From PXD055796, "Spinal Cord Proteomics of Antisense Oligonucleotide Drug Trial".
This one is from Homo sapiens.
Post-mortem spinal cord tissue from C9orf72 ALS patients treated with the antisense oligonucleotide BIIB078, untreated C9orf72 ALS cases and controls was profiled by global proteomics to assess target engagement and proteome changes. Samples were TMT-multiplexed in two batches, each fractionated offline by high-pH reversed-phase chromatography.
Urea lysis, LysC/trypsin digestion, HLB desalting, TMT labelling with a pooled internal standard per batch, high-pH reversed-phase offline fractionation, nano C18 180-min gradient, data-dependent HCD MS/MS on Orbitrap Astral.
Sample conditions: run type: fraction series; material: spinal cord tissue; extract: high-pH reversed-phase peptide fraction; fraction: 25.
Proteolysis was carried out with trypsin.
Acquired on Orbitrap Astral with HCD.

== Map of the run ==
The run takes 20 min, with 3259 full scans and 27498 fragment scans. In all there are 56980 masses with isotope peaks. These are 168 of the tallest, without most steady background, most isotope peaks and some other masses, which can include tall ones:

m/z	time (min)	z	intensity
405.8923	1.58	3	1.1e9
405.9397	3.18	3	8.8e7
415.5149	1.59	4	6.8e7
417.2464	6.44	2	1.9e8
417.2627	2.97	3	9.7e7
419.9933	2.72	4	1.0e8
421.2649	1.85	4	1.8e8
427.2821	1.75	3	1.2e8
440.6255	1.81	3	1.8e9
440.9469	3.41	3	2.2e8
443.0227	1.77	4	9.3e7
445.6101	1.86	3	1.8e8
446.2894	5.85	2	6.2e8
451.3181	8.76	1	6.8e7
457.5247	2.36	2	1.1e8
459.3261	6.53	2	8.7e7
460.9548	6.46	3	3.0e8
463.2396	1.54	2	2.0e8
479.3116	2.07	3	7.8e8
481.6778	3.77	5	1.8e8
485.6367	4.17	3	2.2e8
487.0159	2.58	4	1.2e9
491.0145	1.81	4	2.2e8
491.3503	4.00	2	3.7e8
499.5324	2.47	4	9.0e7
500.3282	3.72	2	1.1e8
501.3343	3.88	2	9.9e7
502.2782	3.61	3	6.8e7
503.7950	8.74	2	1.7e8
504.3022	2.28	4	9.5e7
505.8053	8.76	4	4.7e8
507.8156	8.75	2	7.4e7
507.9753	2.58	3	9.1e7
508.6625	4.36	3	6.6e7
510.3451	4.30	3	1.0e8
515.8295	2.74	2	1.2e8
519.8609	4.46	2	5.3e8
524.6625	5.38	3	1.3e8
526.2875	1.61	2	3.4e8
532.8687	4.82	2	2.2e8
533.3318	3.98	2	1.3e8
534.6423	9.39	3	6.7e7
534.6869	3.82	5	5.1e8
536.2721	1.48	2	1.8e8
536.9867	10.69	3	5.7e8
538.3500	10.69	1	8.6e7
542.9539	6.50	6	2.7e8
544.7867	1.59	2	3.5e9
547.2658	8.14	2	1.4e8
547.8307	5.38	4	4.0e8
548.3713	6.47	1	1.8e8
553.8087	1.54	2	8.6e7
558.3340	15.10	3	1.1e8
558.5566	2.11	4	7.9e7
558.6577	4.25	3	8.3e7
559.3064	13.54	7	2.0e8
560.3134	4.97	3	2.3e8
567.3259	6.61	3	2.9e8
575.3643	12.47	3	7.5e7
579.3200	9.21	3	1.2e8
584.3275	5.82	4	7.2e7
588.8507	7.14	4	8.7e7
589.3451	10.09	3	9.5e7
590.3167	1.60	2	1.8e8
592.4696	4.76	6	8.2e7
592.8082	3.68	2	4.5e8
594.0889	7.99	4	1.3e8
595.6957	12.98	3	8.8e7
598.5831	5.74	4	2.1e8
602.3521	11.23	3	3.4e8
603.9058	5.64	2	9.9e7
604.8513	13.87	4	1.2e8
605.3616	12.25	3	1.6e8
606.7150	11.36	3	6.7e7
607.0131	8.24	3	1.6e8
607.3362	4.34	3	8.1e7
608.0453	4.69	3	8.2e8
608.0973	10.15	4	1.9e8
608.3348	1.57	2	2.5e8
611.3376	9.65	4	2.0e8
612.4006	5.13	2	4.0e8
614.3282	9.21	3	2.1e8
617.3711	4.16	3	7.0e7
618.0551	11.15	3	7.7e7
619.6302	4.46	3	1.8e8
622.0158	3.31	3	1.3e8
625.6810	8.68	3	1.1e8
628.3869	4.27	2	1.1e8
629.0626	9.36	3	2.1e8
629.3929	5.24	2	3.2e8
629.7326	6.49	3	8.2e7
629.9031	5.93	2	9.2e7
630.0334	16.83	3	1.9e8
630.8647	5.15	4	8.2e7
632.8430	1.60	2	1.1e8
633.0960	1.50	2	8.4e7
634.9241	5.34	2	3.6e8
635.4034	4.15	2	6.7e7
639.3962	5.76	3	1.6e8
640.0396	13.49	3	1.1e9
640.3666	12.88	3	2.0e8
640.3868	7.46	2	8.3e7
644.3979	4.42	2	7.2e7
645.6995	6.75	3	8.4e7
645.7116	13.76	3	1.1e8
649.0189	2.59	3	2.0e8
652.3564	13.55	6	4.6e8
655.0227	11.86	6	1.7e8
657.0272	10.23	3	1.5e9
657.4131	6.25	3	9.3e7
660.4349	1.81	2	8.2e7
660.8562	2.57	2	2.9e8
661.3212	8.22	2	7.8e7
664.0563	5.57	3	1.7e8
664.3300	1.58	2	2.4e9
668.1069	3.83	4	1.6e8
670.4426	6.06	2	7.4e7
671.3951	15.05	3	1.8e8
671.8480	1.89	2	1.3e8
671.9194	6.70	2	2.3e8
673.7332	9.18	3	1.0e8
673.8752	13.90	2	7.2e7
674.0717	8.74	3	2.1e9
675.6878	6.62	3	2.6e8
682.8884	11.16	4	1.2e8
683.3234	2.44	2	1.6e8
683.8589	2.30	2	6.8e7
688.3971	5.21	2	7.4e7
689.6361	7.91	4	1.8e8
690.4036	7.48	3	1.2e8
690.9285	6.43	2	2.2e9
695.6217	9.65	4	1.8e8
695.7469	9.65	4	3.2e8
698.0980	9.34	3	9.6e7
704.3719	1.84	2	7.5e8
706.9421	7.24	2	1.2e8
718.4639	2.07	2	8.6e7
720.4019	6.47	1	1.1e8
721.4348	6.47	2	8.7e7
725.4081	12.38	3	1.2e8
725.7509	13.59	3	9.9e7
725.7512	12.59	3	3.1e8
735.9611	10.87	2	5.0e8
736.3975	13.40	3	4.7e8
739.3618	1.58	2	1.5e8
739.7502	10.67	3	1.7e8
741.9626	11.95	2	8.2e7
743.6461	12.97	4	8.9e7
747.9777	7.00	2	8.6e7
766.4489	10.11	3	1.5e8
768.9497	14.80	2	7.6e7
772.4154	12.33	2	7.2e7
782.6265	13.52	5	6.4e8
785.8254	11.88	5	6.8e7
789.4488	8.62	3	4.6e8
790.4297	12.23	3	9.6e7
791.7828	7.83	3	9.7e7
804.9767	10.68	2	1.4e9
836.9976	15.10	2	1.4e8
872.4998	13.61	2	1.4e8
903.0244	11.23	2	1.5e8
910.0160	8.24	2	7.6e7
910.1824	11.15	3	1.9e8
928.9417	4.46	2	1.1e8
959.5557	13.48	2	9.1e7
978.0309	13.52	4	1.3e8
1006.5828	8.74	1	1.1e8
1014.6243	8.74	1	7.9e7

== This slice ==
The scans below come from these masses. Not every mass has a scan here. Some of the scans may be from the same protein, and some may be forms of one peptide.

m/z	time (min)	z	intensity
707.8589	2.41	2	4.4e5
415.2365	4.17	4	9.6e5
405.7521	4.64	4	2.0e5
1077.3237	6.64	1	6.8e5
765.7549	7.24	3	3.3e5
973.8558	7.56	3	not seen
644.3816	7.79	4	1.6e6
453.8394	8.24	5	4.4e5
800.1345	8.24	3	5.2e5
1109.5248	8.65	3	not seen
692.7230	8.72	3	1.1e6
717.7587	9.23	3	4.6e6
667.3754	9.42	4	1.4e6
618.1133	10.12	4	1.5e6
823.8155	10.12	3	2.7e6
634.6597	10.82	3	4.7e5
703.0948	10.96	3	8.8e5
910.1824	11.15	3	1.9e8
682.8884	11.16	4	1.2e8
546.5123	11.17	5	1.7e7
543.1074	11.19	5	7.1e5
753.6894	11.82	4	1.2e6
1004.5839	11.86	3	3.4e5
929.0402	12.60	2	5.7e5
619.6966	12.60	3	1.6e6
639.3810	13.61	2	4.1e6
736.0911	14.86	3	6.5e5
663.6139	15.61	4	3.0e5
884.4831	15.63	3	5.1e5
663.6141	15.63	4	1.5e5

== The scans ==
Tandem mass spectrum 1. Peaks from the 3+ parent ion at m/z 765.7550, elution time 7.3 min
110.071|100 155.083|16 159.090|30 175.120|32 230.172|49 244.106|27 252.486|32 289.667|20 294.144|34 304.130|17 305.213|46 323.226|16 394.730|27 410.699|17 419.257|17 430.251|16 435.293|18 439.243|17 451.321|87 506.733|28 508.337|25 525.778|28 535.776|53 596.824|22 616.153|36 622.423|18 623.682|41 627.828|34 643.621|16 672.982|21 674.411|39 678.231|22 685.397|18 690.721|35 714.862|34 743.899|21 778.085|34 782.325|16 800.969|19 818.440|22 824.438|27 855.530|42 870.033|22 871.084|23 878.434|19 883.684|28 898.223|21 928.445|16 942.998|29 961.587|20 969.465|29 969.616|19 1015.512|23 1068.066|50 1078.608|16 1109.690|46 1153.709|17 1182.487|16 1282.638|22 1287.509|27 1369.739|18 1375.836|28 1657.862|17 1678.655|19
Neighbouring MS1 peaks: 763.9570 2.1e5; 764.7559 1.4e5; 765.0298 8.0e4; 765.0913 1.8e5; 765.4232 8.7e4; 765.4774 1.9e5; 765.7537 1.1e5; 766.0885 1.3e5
Possible identities: {"[+304.2071]-NLAANAGNSHAMAFLGK[+304.2071]": 0.40}
Protein: Protein sel-1 homolog 1 (SEL1L, Q9UBV2), if the peptide is right
Fragment annotation:
m/z 110.07: immonium H
m/z 305.21: intact tag
m/z 419.26: b1
m/z 451.32: y1
m/z 508.34: y2
m/z 627.83: b10^2+
m/z 674.41: b4

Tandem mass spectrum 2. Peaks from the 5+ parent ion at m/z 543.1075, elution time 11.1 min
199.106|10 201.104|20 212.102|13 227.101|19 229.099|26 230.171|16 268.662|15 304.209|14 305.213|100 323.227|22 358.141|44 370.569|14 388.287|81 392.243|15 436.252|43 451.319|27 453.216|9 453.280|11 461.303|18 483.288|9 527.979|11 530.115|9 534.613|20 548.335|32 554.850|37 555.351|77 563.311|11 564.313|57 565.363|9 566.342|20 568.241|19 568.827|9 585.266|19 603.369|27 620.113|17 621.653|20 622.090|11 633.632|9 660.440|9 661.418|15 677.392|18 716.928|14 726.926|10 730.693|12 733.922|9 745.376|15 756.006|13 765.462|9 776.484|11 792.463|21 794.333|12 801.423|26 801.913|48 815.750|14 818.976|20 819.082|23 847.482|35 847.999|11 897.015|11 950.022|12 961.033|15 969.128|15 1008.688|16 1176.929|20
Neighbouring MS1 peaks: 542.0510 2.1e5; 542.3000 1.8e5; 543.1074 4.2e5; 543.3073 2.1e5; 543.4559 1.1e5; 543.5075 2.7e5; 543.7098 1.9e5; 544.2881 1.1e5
Possible identities: {"[+304.2071]-MQLK[+304.2071]PMEINPEMLN[-17.0265]K[+304.2071]": 0.65}
Protein: Ubiquitin carboxyl-terminal hydrolase isozyme L1 (UCHL1, P09936), if the peptide is right
Fragment annotation:
m/z 305.21: intact tag
m/z 358.14: internal PME
m/z 436.25: b1
m/z 451.32: y1
m/z 548.34: y2
m/z 555.35: b4^2+
m/z 564.31: b2
m/z 568.24: internal PEMLN[-17.0265]
m/z 585.27: internal PMEIN
m/z 661.42: y3
m/z 677.39: b3
m/z 733.92: b7^2+
m/z 792.46: y4
m/z 801.91: y11^2+
m/z 847.48: b9^2+

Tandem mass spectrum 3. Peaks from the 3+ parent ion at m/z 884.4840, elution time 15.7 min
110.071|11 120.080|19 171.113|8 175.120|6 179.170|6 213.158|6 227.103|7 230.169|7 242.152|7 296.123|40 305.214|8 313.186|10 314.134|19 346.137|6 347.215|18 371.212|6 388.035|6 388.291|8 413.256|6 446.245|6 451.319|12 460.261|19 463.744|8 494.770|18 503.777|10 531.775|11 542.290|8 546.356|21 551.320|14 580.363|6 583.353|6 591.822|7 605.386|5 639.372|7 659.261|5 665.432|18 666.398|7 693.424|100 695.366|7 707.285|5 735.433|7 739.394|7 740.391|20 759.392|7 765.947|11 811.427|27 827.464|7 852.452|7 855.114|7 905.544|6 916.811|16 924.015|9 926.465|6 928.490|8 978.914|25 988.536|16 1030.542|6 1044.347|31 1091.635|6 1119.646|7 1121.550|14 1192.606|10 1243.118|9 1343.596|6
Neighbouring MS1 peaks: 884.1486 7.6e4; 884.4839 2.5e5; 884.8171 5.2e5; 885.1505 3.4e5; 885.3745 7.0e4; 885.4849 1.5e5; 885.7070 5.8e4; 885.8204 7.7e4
Possible identities: {"[+304.2071]-ALGFPESLVIQAYFAC[+57.0215]EK[+304.2071]": 0.99}
Protein: UV excision repair protein RAD23 homolog A (RAD23A, P54725)
Fragment annotation:
m/z 120.08: immonium F
m/z 296.12: internal PES-H2O
m/z 305.21: intact tag
m/z 313.19: internal IQA
m/z 314.13: internal PES
m/z 451.32: y1
m/z 546.36: b3
m/z 580.36: y2
m/z 639.37: internal PESLVI
m/z 665.43: a4
m/z 693.42: b4
m/z 740.39: y3
m/z 811.43: y4
m/z 988.54: b7-H2O
m/z 1091.64: a8
m/z 1119.65: b8
m/z 1121.55: y6
m/z 1192.61: y7

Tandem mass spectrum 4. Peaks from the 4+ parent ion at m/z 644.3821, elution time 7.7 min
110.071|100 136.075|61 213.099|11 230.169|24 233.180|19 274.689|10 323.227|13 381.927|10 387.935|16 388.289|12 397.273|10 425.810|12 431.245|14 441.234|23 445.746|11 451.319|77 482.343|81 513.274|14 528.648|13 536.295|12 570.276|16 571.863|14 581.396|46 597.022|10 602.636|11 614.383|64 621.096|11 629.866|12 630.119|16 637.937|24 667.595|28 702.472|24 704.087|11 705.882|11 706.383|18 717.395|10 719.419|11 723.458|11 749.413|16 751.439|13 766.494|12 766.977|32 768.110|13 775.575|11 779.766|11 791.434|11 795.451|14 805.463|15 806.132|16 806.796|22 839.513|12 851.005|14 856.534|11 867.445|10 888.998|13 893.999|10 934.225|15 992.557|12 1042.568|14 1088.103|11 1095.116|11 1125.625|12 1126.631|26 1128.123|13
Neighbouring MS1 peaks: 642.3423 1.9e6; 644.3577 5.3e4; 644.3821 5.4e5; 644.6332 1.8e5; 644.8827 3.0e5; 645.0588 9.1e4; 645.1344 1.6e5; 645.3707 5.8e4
Possible identities: {"[+304.2071]-K[+304.2071]IIPTLEEYQHYK[+304.2071]": 0.99}
Protein: a variant or close relative of Heterogeneous nuclear ribonucleoprotein K (HNRNPK, P61978)
Fragment annotation:
m/z 110.07: immonium H
m/z 136.08: immonium Y
m/z 425.81: b2^2+
m/z 441.23: internal PTLE
m/z 451.32: y1
m/z 482.34: b3^2+
m/z 513.27: y5-NH3^2+
m/z 570.28: internal PTLEE
m/z 581.40: b5^2+
m/z 614.38: y2
m/z 637.94: b6^2+
m/z 702.47: b7^2+
m/z 751.44: y3
m/z 766.98: b8^2+
m/z 839.51: b9-H2O^2+
m/z 1042.57: y5

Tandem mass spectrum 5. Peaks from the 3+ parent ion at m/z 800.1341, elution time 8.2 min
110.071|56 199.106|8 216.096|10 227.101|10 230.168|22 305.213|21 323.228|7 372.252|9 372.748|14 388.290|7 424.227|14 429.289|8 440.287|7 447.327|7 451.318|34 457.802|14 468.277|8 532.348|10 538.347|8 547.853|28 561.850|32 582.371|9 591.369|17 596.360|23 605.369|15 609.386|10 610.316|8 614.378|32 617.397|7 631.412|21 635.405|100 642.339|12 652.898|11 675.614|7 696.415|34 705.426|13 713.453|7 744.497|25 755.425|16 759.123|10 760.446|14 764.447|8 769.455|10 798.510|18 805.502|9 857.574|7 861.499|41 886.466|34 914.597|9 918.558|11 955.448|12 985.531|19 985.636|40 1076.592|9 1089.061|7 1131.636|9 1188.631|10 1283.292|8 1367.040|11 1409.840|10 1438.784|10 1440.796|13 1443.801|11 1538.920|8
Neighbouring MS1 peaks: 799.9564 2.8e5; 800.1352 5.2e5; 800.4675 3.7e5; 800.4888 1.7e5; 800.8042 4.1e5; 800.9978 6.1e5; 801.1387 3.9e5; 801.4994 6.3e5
Possible identities: {"[+304.2071]-VQVLLGAHSLSQPEPSK[+304.2071]": 0.99}
Protein: Complement factor D (CFD, P00746)
Fragment annotation:
m/z 110.07: immonium H
m/z 199.11: internal PE-CO
m/z 216.10: internal SQ
m/z 227.10: internal PE
m/z 305.21: intact tag
m/z 451.32: y1
m/z 532.35: b2
m/z 538.35: y2
m/z 561.85: b8^2+
m/z 596.36: b9-H2O^2+
m/z 605.37: b9^2+
m/z 614.38: b3-NH3
m/z 617.40: y3-H2O
m/z 631.41: b3
m/z 635.41: y3
m/z 652.90: b10-H2O^2+
m/z 696.42: b11-H2O^2+
m/z 705.43: b11^2+
m/z 744.50: b4
m/z 760.45: b12-H2O^2+
m/z 764.45: y4
m/z 769.46: b12^2+
m/z 857.57: b5
m/z 861.50: y5
m/z 914.60: b6
m/z 985.64: b7
m/z 1076.59: y7
m/z 1409.84: b11

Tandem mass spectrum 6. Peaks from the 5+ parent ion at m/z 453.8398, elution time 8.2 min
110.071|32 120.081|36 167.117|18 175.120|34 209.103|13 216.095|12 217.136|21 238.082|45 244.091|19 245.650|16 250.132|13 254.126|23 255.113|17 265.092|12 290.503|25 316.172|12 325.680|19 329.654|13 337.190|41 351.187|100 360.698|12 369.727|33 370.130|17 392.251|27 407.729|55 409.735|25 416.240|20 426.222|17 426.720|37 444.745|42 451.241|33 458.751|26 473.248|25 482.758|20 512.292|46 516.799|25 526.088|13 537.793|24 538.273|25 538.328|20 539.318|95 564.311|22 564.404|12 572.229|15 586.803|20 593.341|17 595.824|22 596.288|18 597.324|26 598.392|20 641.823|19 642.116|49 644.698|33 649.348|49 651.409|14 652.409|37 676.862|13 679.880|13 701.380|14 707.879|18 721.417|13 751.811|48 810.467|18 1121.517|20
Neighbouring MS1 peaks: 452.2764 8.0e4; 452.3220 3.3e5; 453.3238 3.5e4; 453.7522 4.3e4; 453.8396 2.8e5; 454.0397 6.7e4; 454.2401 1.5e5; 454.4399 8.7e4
Possible identities: {"[+304.2071]-QMHLMIDQLMAHSHLR": 0.99}
Protein: Nonsense-mediated mRNA decay factor SMG9 (SMG9, Q9H0W8)
Fragment annotation:
m/z 110.07: immonium H
m/z 175.12: y1
m/z 316.17: y5-H2O^2+
m/z 351.19: b3^2+
m/z 360.70: y6^2+
m/z 407.73: b4^2+
m/z 426.22: y7^2+
m/z 473.25: b5^2+
m/z 482.76: y8^2+
m/z 512.29: y4
m/z 537.79: y9-H2O^2+
m/z 538.27: y9-NH3^2+
m/z 564.31: b2
m/z 649.35: y5
m/z 701.38: b3
m/z 707.88: b9^2+

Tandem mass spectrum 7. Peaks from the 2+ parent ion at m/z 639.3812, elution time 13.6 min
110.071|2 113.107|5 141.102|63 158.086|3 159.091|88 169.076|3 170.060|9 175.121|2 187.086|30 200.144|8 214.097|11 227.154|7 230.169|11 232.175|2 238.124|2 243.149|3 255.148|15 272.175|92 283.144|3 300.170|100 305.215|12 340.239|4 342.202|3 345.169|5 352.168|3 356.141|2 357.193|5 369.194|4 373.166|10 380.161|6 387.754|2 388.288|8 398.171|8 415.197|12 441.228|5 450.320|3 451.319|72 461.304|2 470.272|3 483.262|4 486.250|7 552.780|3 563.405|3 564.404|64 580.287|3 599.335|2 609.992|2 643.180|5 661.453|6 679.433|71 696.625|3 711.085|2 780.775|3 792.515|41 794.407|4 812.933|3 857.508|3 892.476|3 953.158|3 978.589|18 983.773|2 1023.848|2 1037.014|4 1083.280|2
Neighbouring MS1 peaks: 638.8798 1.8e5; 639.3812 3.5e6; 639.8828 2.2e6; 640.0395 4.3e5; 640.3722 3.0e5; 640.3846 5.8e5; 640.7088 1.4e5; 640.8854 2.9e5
Possible identities: {"LWWLDLK[+304.2071]": 0.90, "WLWLDLK[+304.2071]": 0.05}
The order of two neighbouring residues is in doubt.
Protein: Hemopexin (HPX, P02790)
Fragment annotation (top candidate):
m/z 159.09: immonium W
m/z 272.18: a2
m/z 300.17: b2
m/z 305.22: intact tag
m/z 342.20: internal LDL
m/z 345.17: internal WW-CO
m/z 373.17: internal WW
m/z 387.75: y4-H2O^2+
m/z 415.20: internal WLD
m/z 451.32: y1
m/z 486.25: b3
m/z 564.40: y2
m/z 599.34: b4
m/z 679.43: y3
m/z 792.52: y4
m/z 978.59: y5

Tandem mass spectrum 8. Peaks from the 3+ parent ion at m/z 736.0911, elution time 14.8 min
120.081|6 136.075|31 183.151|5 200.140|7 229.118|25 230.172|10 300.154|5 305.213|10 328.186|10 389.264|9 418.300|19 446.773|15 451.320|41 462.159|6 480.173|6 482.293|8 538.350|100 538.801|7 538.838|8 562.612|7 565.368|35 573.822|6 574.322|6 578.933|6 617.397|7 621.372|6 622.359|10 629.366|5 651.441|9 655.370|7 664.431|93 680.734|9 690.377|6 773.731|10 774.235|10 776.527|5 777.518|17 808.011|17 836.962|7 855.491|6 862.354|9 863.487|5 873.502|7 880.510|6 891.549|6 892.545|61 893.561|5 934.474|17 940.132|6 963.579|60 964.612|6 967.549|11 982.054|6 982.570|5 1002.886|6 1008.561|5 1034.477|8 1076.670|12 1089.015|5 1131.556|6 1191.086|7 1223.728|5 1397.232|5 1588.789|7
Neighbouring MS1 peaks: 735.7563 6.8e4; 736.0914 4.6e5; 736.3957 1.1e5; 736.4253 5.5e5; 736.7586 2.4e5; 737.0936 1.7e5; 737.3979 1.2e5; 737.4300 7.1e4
Possible identities: {"[+304.2071]-LFVIDALYSDNISK[+304.2071]": 0.99}
Protein: Complex I assembly factor TMEM126B, mitochondrial (TMEM126B, Q8IUX1)
Fragment annotation:
m/z 120.08: immonium F
m/z 136.08: immonium Y
m/z 229.12: internal ID
m/z 300.15: internal IDA
m/z 305.21: intact tag
m/z 328.19: internal VID
m/z 418.30: b1
m/z 451.32: y1
m/z 480.17: internal YSDN
m/z 538.35: y2
m/z 565.37: b2
m/z 651.44: y3
m/z 664.43: b3
m/z 777.52: b4
m/z 863.49: y5-NH3
m/z 880.51: y5
m/z 892.55: b5
m/z 963.58: b6
m/z 967.55: y6
m/z 1076.67: b7

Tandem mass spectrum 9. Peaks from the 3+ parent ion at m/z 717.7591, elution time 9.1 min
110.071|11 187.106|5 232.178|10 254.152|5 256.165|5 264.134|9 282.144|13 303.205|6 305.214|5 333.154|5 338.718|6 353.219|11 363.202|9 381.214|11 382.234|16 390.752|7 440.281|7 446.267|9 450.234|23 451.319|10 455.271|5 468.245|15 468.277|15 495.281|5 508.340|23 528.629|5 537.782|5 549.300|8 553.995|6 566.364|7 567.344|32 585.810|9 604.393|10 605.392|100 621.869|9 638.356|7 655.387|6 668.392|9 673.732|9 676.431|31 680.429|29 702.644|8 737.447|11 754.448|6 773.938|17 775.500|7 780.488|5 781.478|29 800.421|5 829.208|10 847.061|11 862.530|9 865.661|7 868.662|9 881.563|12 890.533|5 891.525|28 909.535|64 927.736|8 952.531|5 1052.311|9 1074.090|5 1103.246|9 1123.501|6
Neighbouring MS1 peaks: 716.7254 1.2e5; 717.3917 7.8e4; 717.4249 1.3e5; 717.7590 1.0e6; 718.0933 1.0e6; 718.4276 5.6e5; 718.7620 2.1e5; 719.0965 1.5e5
Possible identities: not identified

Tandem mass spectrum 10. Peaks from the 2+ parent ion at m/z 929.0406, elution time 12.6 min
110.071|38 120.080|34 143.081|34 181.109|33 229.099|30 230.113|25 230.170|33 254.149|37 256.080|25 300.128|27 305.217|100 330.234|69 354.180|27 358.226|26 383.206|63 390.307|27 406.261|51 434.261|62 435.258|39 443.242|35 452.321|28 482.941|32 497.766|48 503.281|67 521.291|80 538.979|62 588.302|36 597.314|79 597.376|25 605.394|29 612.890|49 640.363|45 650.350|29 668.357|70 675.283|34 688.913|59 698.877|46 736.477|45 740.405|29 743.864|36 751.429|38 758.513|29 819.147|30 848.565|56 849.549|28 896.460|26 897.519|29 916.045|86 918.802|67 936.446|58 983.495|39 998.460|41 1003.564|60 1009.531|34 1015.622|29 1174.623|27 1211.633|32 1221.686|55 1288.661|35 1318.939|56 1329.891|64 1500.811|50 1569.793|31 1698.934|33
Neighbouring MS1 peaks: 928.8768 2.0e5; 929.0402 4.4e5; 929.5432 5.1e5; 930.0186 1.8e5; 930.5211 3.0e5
Possible identities: {"[+304.2071]-ESFPMILVANK[+304.2071]": 0.99}
Protein: Ras-related protein M-Ras (MRAS, O14807)
Fragment annotation:
m/z 120.08: immonium F
m/z 305.22: intact tag
m/z 406.26: a1
m/z 434.26: b1
m/z 503.28: b2-H2O
m/z 521.29: b2
m/z 640.36: a3
m/z 650.35: b3-H2O
m/z 668.36: b3
m/z 848.57: y5
m/z 896.46: b5
m/z 1009.53: b6
m/z 1221.69: b8

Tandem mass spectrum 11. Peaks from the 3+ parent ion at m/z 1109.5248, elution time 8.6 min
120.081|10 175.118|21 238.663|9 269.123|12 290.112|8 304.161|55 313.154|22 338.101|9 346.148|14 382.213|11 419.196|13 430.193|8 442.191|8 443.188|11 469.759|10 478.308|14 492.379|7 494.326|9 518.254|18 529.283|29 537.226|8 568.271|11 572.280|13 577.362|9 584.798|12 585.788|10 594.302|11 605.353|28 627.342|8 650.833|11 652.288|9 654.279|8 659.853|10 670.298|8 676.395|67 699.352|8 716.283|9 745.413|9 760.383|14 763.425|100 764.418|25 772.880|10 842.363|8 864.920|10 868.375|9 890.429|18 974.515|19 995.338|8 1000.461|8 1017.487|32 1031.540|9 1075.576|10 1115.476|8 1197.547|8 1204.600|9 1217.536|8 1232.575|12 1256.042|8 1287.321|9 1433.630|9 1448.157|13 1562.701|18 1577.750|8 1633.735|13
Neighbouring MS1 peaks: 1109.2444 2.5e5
Possible identities: {"[+304.2071]-TAQASPNTELDFGGAAGSDVDQEEIVDER selected as M+1": 0.90}
Protein: E3 ubiquitin-protein ligase RNF14 (RNF14, Q9UBS8)
Fragment annotation:
m/z 120.08: immonium F
m/z 175.12: y1
m/z 304.16: y2
m/z 419.20: y3
m/z 442.19: internal PNTE
m/z 518.25: y4
m/z 577.36: a3
m/z 605.35: b3
m/z 670.30: internal PNTELD
m/z 676.40: b4
m/z 745.41: b5-H2O
m/z 760.38: y6
m/z 763.43: b5
m/z 974.52: b7
m/z 1000.46: y8-NH3
m/z 1017.49: y8
m/z 1075.58: b8
m/z 1115.48: y9-NH3
m/z 1204.60: b9
m/z 1433.63: y12

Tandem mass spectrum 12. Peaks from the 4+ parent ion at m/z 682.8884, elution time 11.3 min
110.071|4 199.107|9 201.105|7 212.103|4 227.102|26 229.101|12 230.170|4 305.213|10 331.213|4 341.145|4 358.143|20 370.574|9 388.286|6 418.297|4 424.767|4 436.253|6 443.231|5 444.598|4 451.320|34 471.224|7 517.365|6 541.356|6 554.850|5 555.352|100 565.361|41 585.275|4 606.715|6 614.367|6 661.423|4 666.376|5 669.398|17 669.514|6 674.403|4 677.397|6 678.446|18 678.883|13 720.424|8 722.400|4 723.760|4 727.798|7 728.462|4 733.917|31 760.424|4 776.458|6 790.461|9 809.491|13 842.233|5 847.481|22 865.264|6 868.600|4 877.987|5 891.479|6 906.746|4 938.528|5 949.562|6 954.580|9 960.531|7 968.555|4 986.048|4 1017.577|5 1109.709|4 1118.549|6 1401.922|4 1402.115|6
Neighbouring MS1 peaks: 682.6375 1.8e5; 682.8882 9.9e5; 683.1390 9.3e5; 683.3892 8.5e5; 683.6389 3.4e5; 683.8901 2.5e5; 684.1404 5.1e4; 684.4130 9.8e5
Possible identities: {"[+304.2071]-MQLK[+304.2071]PMEINPEMLNK[+304.2071]": 0.99}
Protein: Ubiquitin carboxyl-terminal hydrolase isozyme L1 (UCHL1, P09936)
Fragment annotation:
m/z 199.11: internal PE-CO
m/z 201.11: internal PM-CO
m/z 212.10: internal NP
m/z 227.10: internal PE
m/z 229.10: internal PM
m/z 305.21: intact tag
m/z 331.21: y3-NH3^2+
m/z 341.15: internal NPE
m/z 358.14: internal PME
m/z 436.25: b1
m/z 451.32: y1
m/z 471.22: internal PMEI
m/z 555.35: b4^2+
m/z 565.36: y2
m/z 661.42: y3-NH3
m/z 669.40: b6^2+
m/z 677.40: b3
m/z 678.45: y3
m/z 733.92: b7^2+
m/z 790.46: b8^2+
m/z 809.49: y4
m/z 847.48: b9^2+
m/z 938.53: y5
m/z 960.53: b11^2+
m/z 1017.58: y6-H2O
m/z 1109.71: b4

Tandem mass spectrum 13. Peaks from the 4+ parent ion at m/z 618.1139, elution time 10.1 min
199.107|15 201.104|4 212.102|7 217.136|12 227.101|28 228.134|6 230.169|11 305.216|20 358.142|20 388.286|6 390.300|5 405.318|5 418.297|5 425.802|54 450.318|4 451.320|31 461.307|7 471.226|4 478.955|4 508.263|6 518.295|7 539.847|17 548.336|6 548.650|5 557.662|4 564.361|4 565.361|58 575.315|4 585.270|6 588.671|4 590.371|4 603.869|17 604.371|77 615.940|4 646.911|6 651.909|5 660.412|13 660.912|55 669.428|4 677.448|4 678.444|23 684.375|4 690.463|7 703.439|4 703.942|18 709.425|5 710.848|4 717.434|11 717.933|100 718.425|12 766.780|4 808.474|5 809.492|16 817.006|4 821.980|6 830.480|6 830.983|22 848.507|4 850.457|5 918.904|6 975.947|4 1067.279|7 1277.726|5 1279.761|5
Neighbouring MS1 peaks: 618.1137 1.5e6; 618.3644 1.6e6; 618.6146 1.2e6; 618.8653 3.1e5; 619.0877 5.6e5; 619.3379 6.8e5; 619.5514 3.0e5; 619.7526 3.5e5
Against scan 12, the neutral mass is about 259.10 Da lighter. The peaks in common include scan 12's y1, y2, y3 and y4. Shifted by that mass, divided by the ion's charge: scan 12's b3 to 418.30 (b1 here), b4^2+ to 425.80 (b2^2+ here), b6^2+ to 539.85 (b4^2+ here), b7^2+ to 604.37 (b5^2+ here), b8^2+ to 660.91 (b6^2+ here).
Possible identities: {"[+304.2071]-LK[+304.2071]PMEINPEMLNK[+304.2071]": 0.99}
Protein: Ubiquitin carboxyl-terminal hydrolase isozyme L1 (UCHL1, P09936)
Fragment annotation:
m/z 199.11: internal PE-CO
m/z 212.10: internal NP
m/z 227.10: internal PE
m/z 228.13: internal IN
m/z 305.22: intact tag
m/z 358.14: internal PME
m/z 390.30: a1
m/z 418.30: b1
m/z 425.80: b2^2+
m/z 451.32: y1
m/z 471.23: internal PMEI
m/z 518.30: y6^2+
m/z 539.85: b4^2+
m/z 548.34: y2-NH3
m/z 565.36: y2
m/z 575.32: y7^2+
m/z 585.27: internal PMEIN
m/z 604.37: b5^2+
m/z 651.91: b6-H2O^2+
m/z 660.91: b6^2+
m/z 678.44: y3
m/z 709.43: b7-NH3^2+
m/z 717.93: b7^2+
m/z 809.49: y4
m/z 821.98: b9-H2O^2+
m/z 830.98: b9^2+

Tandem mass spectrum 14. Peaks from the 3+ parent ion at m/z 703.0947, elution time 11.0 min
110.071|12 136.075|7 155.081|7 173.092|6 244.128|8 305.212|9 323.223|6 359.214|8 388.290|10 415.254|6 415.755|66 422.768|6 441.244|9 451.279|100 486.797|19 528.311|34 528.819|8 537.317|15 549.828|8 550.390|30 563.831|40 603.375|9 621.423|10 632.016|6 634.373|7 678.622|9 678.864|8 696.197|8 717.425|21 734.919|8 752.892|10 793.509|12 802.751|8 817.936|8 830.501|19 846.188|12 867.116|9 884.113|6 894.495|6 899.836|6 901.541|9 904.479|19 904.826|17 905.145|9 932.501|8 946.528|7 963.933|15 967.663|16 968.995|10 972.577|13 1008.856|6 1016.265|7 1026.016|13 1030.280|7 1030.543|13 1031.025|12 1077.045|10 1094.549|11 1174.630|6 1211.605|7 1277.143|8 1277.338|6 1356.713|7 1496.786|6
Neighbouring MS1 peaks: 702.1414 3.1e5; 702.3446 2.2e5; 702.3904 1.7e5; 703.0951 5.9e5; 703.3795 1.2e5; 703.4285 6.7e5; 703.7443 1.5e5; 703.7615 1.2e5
Possible identities: {"[+304.2071]-QGLNLAATAAVTAAVK[+304.2071]": 0.90}
Protein: Receptor expression-enhancing protein 3 (REEP3, Q6NUK4)
Fragment annotation:
m/z 305.21: intact tag
m/z 550.39: y2
m/z 603.38: b3
m/z 621.42: y3
m/z 717.43: b4
m/z 793.51: y5
m/z 830.50: b5
m/z 901.54: b6
m/z 972.58: b7

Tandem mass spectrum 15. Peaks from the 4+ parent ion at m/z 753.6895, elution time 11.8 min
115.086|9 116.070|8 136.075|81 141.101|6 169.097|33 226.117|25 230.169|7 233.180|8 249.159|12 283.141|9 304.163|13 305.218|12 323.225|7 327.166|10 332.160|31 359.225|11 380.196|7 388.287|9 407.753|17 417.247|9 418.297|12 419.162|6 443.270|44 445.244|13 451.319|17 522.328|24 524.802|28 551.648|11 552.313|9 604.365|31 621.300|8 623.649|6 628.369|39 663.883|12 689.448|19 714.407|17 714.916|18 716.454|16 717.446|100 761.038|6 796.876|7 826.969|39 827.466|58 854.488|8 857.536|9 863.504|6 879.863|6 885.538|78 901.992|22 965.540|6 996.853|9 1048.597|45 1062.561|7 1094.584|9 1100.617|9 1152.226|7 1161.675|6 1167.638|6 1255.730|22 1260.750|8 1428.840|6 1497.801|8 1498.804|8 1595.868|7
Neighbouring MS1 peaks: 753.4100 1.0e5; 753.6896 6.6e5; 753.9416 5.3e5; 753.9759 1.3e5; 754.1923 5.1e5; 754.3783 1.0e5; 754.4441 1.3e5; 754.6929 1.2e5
Possible identities: {"[+304.2071]-LEGIPAYIVVPQTAPDC[+57.0215]K[+304.2071]K[+304.2071]": 0.99}
Protein: Serine racemase (SRR, Q9GZT4)
Fragment annotation:
m/z 136.08: immonium Y
m/z 141.10: internal PA-CO
m/z 169.10: internal PA
m/z 226.12: internal PQ
m/z 327.17: internal PQT
m/z 332.16: internal PAY
m/z 418.30: b1
m/z 445.24: internal IPAY
m/z 451.32: y1
m/z 522.33: y3^2+
m/z 551.65: y9^3+
m/z 604.37: b3
m/z 628.37: y5^2+
m/z 663.88: y6^2+
m/z 689.45: a4
m/z 714.41: y7^2+
m/z 717.45: b4
m/z 826.97: y9^2+
m/z 827.47: y9^2+ isotope
m/z 857.54: a6
m/z 885.54: b6
m/z 1048.60: b7
m/z 1161.68: b8
m/z 1255.73: y5
m/z 1260.75: b9

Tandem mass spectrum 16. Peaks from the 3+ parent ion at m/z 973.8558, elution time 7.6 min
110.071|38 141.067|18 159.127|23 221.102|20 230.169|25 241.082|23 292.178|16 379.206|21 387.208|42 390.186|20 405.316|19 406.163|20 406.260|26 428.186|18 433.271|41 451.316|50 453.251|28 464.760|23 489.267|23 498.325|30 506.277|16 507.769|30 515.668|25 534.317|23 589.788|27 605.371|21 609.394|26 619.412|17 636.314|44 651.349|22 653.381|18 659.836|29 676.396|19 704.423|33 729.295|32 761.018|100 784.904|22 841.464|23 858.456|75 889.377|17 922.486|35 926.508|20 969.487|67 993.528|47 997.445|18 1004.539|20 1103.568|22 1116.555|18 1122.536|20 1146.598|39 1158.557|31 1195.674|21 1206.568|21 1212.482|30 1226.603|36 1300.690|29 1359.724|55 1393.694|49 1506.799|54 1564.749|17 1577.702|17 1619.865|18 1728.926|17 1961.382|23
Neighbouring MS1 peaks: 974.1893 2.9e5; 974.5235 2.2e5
Possible identities: {"[+304.2071]-QTIGNSC[+57.0215]GTIGLIHAVANNQDK[+304.2071]": 0.90}
Protein: Ubiquitin carboxyl-terminal hydrolase isozyme L1 (UCHL1, P09936)
Fragment annotation:
m/z 110.07: immonium H
m/z 379.21: internal HAVA
m/z 428.19: internal ANNQ
m/z 433.27: b1
m/z 451.32: y1
m/z 534.32: b2
m/z 619.41: a3
m/z 676.40: y3-H2O
m/z 704.42: b4
m/z 922.49: y5
m/z 993.53: y6
m/z 1122.54: b8
m/z 1146.60: y8-NH3
m/z 1206.57: b9-NH3
m/z 1226.60: b21-NH3^2+
m/z 1300.69: y9
m/z 1393.69: b11
m/z 1506.80: b12
m/z 1619.87: b13

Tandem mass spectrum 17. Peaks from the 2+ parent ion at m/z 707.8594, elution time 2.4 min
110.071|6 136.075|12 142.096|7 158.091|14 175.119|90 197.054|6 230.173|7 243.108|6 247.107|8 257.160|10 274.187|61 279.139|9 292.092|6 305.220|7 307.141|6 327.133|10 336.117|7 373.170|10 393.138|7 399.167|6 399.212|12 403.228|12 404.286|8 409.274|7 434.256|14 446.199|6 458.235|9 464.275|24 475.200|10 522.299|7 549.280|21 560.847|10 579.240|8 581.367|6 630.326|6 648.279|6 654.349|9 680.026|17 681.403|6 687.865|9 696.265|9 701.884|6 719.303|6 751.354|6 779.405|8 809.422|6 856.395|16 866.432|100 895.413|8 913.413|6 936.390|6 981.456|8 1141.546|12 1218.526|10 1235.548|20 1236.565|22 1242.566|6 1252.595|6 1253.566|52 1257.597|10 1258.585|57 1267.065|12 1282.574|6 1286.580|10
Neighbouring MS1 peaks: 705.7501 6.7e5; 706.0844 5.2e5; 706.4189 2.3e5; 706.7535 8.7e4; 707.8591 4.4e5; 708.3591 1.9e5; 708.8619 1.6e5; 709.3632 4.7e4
Possible identities: {"[+304.2071]-EDGYSGVEVR": 0.99}
Protein: Small ribosomal subunit protein uS3 (RPS3, P23396)
Fragment annotation:
m/z 136.08: immonium Y
m/z 158.09: y1-NH3
m/z 175.12: y1
m/z 257.16: y2-NH3
m/z 274.19: y2
m/z 336.12: internal DGY
m/z 373.17: internal SGVE
m/z 403.23: y3
m/z 434.26: b1
m/z 549.28: b2
m/z 751.35: b4-H2O
m/z 809.42: y7
m/z 856.40: b5
m/z 866.43: y8
m/z 895.41: b6-H2O
m/z 913.41: b6
m/z 981.46: y9
m/z 1141.55: b8

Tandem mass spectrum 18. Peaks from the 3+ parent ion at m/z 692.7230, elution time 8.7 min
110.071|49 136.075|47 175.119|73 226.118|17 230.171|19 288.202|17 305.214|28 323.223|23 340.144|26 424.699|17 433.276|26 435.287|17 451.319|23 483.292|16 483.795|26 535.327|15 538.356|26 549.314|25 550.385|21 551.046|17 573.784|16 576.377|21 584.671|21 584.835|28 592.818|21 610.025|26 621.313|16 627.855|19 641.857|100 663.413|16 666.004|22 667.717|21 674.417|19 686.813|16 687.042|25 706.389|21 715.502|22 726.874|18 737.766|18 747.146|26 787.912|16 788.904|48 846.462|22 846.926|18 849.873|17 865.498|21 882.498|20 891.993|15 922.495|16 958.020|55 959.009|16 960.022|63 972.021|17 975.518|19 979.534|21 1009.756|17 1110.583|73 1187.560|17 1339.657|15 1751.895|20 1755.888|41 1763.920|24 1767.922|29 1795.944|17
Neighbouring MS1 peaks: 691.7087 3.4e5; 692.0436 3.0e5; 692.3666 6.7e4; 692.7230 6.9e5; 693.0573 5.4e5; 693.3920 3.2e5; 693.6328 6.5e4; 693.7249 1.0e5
Possible identities: {"[+304.2071]-K[+304.2071]NDMANMYVLLR": 0.99}
Protein: Cullin-2 (CUL2, Q13617)
Fragment annotation:
m/z 136.08: immonium Y
m/z 175.12: y1
m/z 288.20: y2
m/z 305.21: intact tag
m/z 483.80: b3^2+
m/z 549.31: b4^2+
m/z 584.84: b5^2+
m/z 641.86: b6^2+
m/z 663.41: y5
m/z 687.04: precursor-NH3^3+
m/z 788.90: b8^2+
m/z 979.53: y8
m/z 1110.58: y9
m/z 1339.66: y11

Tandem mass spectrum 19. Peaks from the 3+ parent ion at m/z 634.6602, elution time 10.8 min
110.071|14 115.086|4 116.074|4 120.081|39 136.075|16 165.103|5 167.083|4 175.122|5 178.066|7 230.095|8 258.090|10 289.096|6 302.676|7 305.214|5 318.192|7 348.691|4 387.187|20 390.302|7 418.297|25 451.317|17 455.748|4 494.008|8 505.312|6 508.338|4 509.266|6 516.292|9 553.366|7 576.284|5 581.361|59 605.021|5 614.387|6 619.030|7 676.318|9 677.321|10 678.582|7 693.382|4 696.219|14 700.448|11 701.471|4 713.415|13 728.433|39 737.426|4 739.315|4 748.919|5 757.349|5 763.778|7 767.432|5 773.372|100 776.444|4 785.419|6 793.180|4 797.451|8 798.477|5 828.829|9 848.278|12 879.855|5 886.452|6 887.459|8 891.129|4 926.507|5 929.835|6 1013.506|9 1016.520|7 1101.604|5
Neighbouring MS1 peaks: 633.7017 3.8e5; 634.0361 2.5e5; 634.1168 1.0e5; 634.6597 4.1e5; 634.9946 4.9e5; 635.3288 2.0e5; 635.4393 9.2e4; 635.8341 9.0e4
Possible identities: {"[+304.2071]-IYFC[+57.0215]QIPC[+57.0215]LNGGR": 0.99}
Protein: Latent-transforming growth factor beta-binding protein 2 (LTBP2, Q14767)
Fragment annotation:
m/z 120.08: immonium F
m/z 136.08: immonium Y
m/z 175.12: y1
m/z 230.10: internal PC[+57.0215]-CO
m/z 258.09: internal PC[+57.0215]
m/z 289.10: internal C[+57.0215]Q
m/z 305.21: intact tag
m/z 387.19: y7^2+
m/z 390.30: a1
m/z 418.30: b1
m/z 516.29: y5
m/z 553.37: a2
m/z 581.36: b2
m/z 676.32: y6
m/z 700.45: a3
m/z 728.43: b3
m/z 773.37: y7
m/z 886.45: y8
m/z 1016.52: b5

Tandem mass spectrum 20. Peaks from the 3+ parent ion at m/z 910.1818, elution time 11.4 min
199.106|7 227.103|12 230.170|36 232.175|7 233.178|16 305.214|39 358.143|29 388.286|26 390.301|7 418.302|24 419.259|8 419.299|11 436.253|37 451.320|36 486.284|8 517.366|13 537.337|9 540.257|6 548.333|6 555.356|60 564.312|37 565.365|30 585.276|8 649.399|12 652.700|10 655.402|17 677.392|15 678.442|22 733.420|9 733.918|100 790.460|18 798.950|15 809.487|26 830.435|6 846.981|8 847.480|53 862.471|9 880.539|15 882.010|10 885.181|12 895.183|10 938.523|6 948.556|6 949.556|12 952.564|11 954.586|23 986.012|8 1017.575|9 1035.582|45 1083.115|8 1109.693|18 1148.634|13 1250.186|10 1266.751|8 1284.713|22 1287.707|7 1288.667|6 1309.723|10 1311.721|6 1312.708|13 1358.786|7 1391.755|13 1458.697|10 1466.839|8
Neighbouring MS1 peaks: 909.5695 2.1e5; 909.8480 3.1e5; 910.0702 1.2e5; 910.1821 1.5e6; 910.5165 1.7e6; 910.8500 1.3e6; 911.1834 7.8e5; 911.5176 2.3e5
Same neutral mass as scan 12, in a different charge state and at about the same time. Recurring here: scan 12's b7^2+, b8^2+, b9^2+, y1, y2, y3, y4 and y5.
Possible identities: {"[+304.2071]-MQLK[+304.2071]PMEINPEMLNK[+304.2071]": 0.99}
Protein: Ubiquitin carboxyl-terminal hydrolase isozyme L1 (UCHL1, P09936)
Fragment annotation:
m/z 199.11: internal PE-CO
m/z 227.10: internal PE
m/z 305.21: intact tag
m/z 358.14: internal PME
m/z 436.25: b1
m/z 451.32: y1
m/z 548.33: y2-NH3
m/z 555.36: b4^2+
m/z 564.31: b2
m/z 565.37: y2
m/z 649.40: a3
m/z 677.39: b3
m/z 678.44: y3
m/z 733.92: b7^2+
m/z 790.46: b8^2+
m/z 809.49: y4
m/z 847.48: b9^2+
m/z 938.52: y5
m/z 1017.58: y6-H2O
m/z 1035.58: y6
m/z 1083.12: y13^2+
m/z 1109.69: b4
m/z 1391.76: y9
m/z 1466.84: b7

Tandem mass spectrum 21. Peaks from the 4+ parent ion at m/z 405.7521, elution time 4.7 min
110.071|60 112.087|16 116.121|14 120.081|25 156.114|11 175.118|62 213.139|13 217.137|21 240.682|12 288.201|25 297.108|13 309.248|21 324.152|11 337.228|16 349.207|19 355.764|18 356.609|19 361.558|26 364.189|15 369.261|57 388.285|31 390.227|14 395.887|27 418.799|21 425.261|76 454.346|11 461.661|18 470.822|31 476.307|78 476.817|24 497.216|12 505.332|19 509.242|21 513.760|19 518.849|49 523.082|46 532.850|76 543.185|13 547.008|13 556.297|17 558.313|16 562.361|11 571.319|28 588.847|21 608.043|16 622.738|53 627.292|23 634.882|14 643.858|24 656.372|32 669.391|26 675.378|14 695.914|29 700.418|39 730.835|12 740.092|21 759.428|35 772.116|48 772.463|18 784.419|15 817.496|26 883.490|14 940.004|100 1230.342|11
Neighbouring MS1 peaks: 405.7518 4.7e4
Possible identities: {"[+304.2071]-K[+304.2071]VDLMHLR": 0.99}
Protein: Ras-related protein M-Ras (MRAS, O14807)
Fragment annotation:
m/z 110.07: immonium H
m/z 112.09: immonium R-NH3
m/z 175.12: y1
m/z 213.14: y3^2+
m/z 288.20: y2
m/z 369.26: b1^2+
m/z 418.80: b2^2+
m/z 425.26: y3
m/z 476.31: b3^2+
m/z 497.22: internal DLMH
m/z 532.85: b4^2+
m/z 556.30: y4
m/z 669.39: y5
m/z 784.42: y6
m/z 883.49: y7

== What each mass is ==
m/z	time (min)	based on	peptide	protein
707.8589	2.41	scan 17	[+304.2071]-EDGYSGVEVR	RPS3
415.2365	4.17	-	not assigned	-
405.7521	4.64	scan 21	[+304.2071]-K[+304.2071]VDLMHLR	MRAS
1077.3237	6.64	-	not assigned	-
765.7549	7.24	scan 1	[+304.2071]-NLAANAGNSHAMAFLGK[+304.2071] (only a guess)	SEL1L, if the peptide is right
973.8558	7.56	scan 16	[+304.2071]-QTIGNSC[+57.0215]GTIGLIHAVANNQDK[+304.2071]	UCHL1
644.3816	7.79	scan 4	[+304.2071]-K[+304.2071]IIPTLEEYQHYK[+304.2071]	a variant or close relative of HNRNPK
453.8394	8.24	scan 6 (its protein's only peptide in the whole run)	[+304.2071]-QMHLMIDQLMAHSHLR	SMG9 (rests on one peptide)
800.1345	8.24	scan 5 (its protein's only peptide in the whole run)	[+304.2071]-VQVLLGAHSLSQPEPSK[+304.2071]	CFD (rests on one peptide)
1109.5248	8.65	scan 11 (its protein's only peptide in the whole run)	[+304.2071]-TAQASPNTELDFGGAAGSDVDQEEIVDER selected as M+1	RNF14 (rests on one peptide)
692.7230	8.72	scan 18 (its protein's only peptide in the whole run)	[+304.2071]-K[+304.2071]NDMANMYVLLR	CUL2 (rests on one peptide)
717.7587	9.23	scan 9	not assigned	-
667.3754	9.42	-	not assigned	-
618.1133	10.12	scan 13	[+304.2071]-LK[+304.2071]PMEINPEMLNK[+304.2071]	UCHL1
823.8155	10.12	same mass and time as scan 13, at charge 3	[+304.2071]-LK[+304.2071]PMEINPEMLNK[+304.2071]	UCHL1
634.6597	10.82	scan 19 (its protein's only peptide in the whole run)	[+304.2071]-IYFC[+57.0215]QIPC[+57.0215]LNGGR	LTBP2 (rests on one peptide)
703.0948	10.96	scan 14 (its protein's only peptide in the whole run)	[+304.2071]-QGLNLAATAAVTAAVK[+304.2071]	REEP3 (rests on one peptide)
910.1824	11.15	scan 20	[+304.2071]-MQLK[+304.2071]PMEINPEMLNK[+304.2071]	UCHL1
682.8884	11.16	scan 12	[+304.2071]-MQLK[+304.2071]PMEINPEMLNK[+304.2071]	UCHL1
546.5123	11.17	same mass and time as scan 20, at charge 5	[+304.2071]-MQLK[+304.2071]PMEINPEMLNK[+304.2071]	UCHL1
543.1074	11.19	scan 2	[+304.2071]-MQLK[+304.2071]PMEINPEMLN[-17.0265]K[+304.2071] (uncertain)	UCHL1, if the peptide is right
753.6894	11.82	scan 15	[+304.2071]-LEGIPAYIVVPQTAPDC[+57.0215]K[+304.2071]K[+304.2071]	SRR
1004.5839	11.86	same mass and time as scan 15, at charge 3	[+304.2071]-LEGIPAYIVVPQTAPDC[+57.0215]K[+304.2071]K[+304.2071]	SRR
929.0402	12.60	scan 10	[+304.2071]-ESFPMILVANK[+304.2071]	MRAS
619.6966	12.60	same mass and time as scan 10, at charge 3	[+304.2071]-ESFPMILVANK[+304.2071]	MRAS
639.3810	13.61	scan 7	LWWLDLK[+304.2071]	HPX
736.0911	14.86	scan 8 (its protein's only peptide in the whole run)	[+304.2071]-LFVIDALYSDNISK[+304.2071]	TMEM126B (rests on one peptide)
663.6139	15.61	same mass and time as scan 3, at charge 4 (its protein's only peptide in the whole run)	[+304.2071]-ALGFPESLVIQAYFAC[+57.0215]EK[+304.2071]	RAD23A (rests on one peptide)
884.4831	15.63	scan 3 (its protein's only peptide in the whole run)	[+304.2071]-ALGFPESLVIQAYFAC[+57.0215]EK[+304.2071]	RAD23A (rests on one peptide)
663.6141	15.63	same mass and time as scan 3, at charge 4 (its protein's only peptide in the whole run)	[+304.2071]-ALGFPESLVIQAYFAC[+57.0215]EK[+304.2071]	RAD23A (rests on one peptide)

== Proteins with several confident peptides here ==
- Scans 10 and 21: 2 peptides of Ras-related protein M-Ras (MRAS, O14807). These scans cover residues 117-134 of its 208 residues.
- Scans 12, 13, 16 and 20: 3 peptides of Ubiquitin carboxyl-terminal hydrolase isozyme L1 (UCHL1, P09936). These scans cover residues 1-15 and 84-105 of its 223 residues. Scan 2 may belong here too.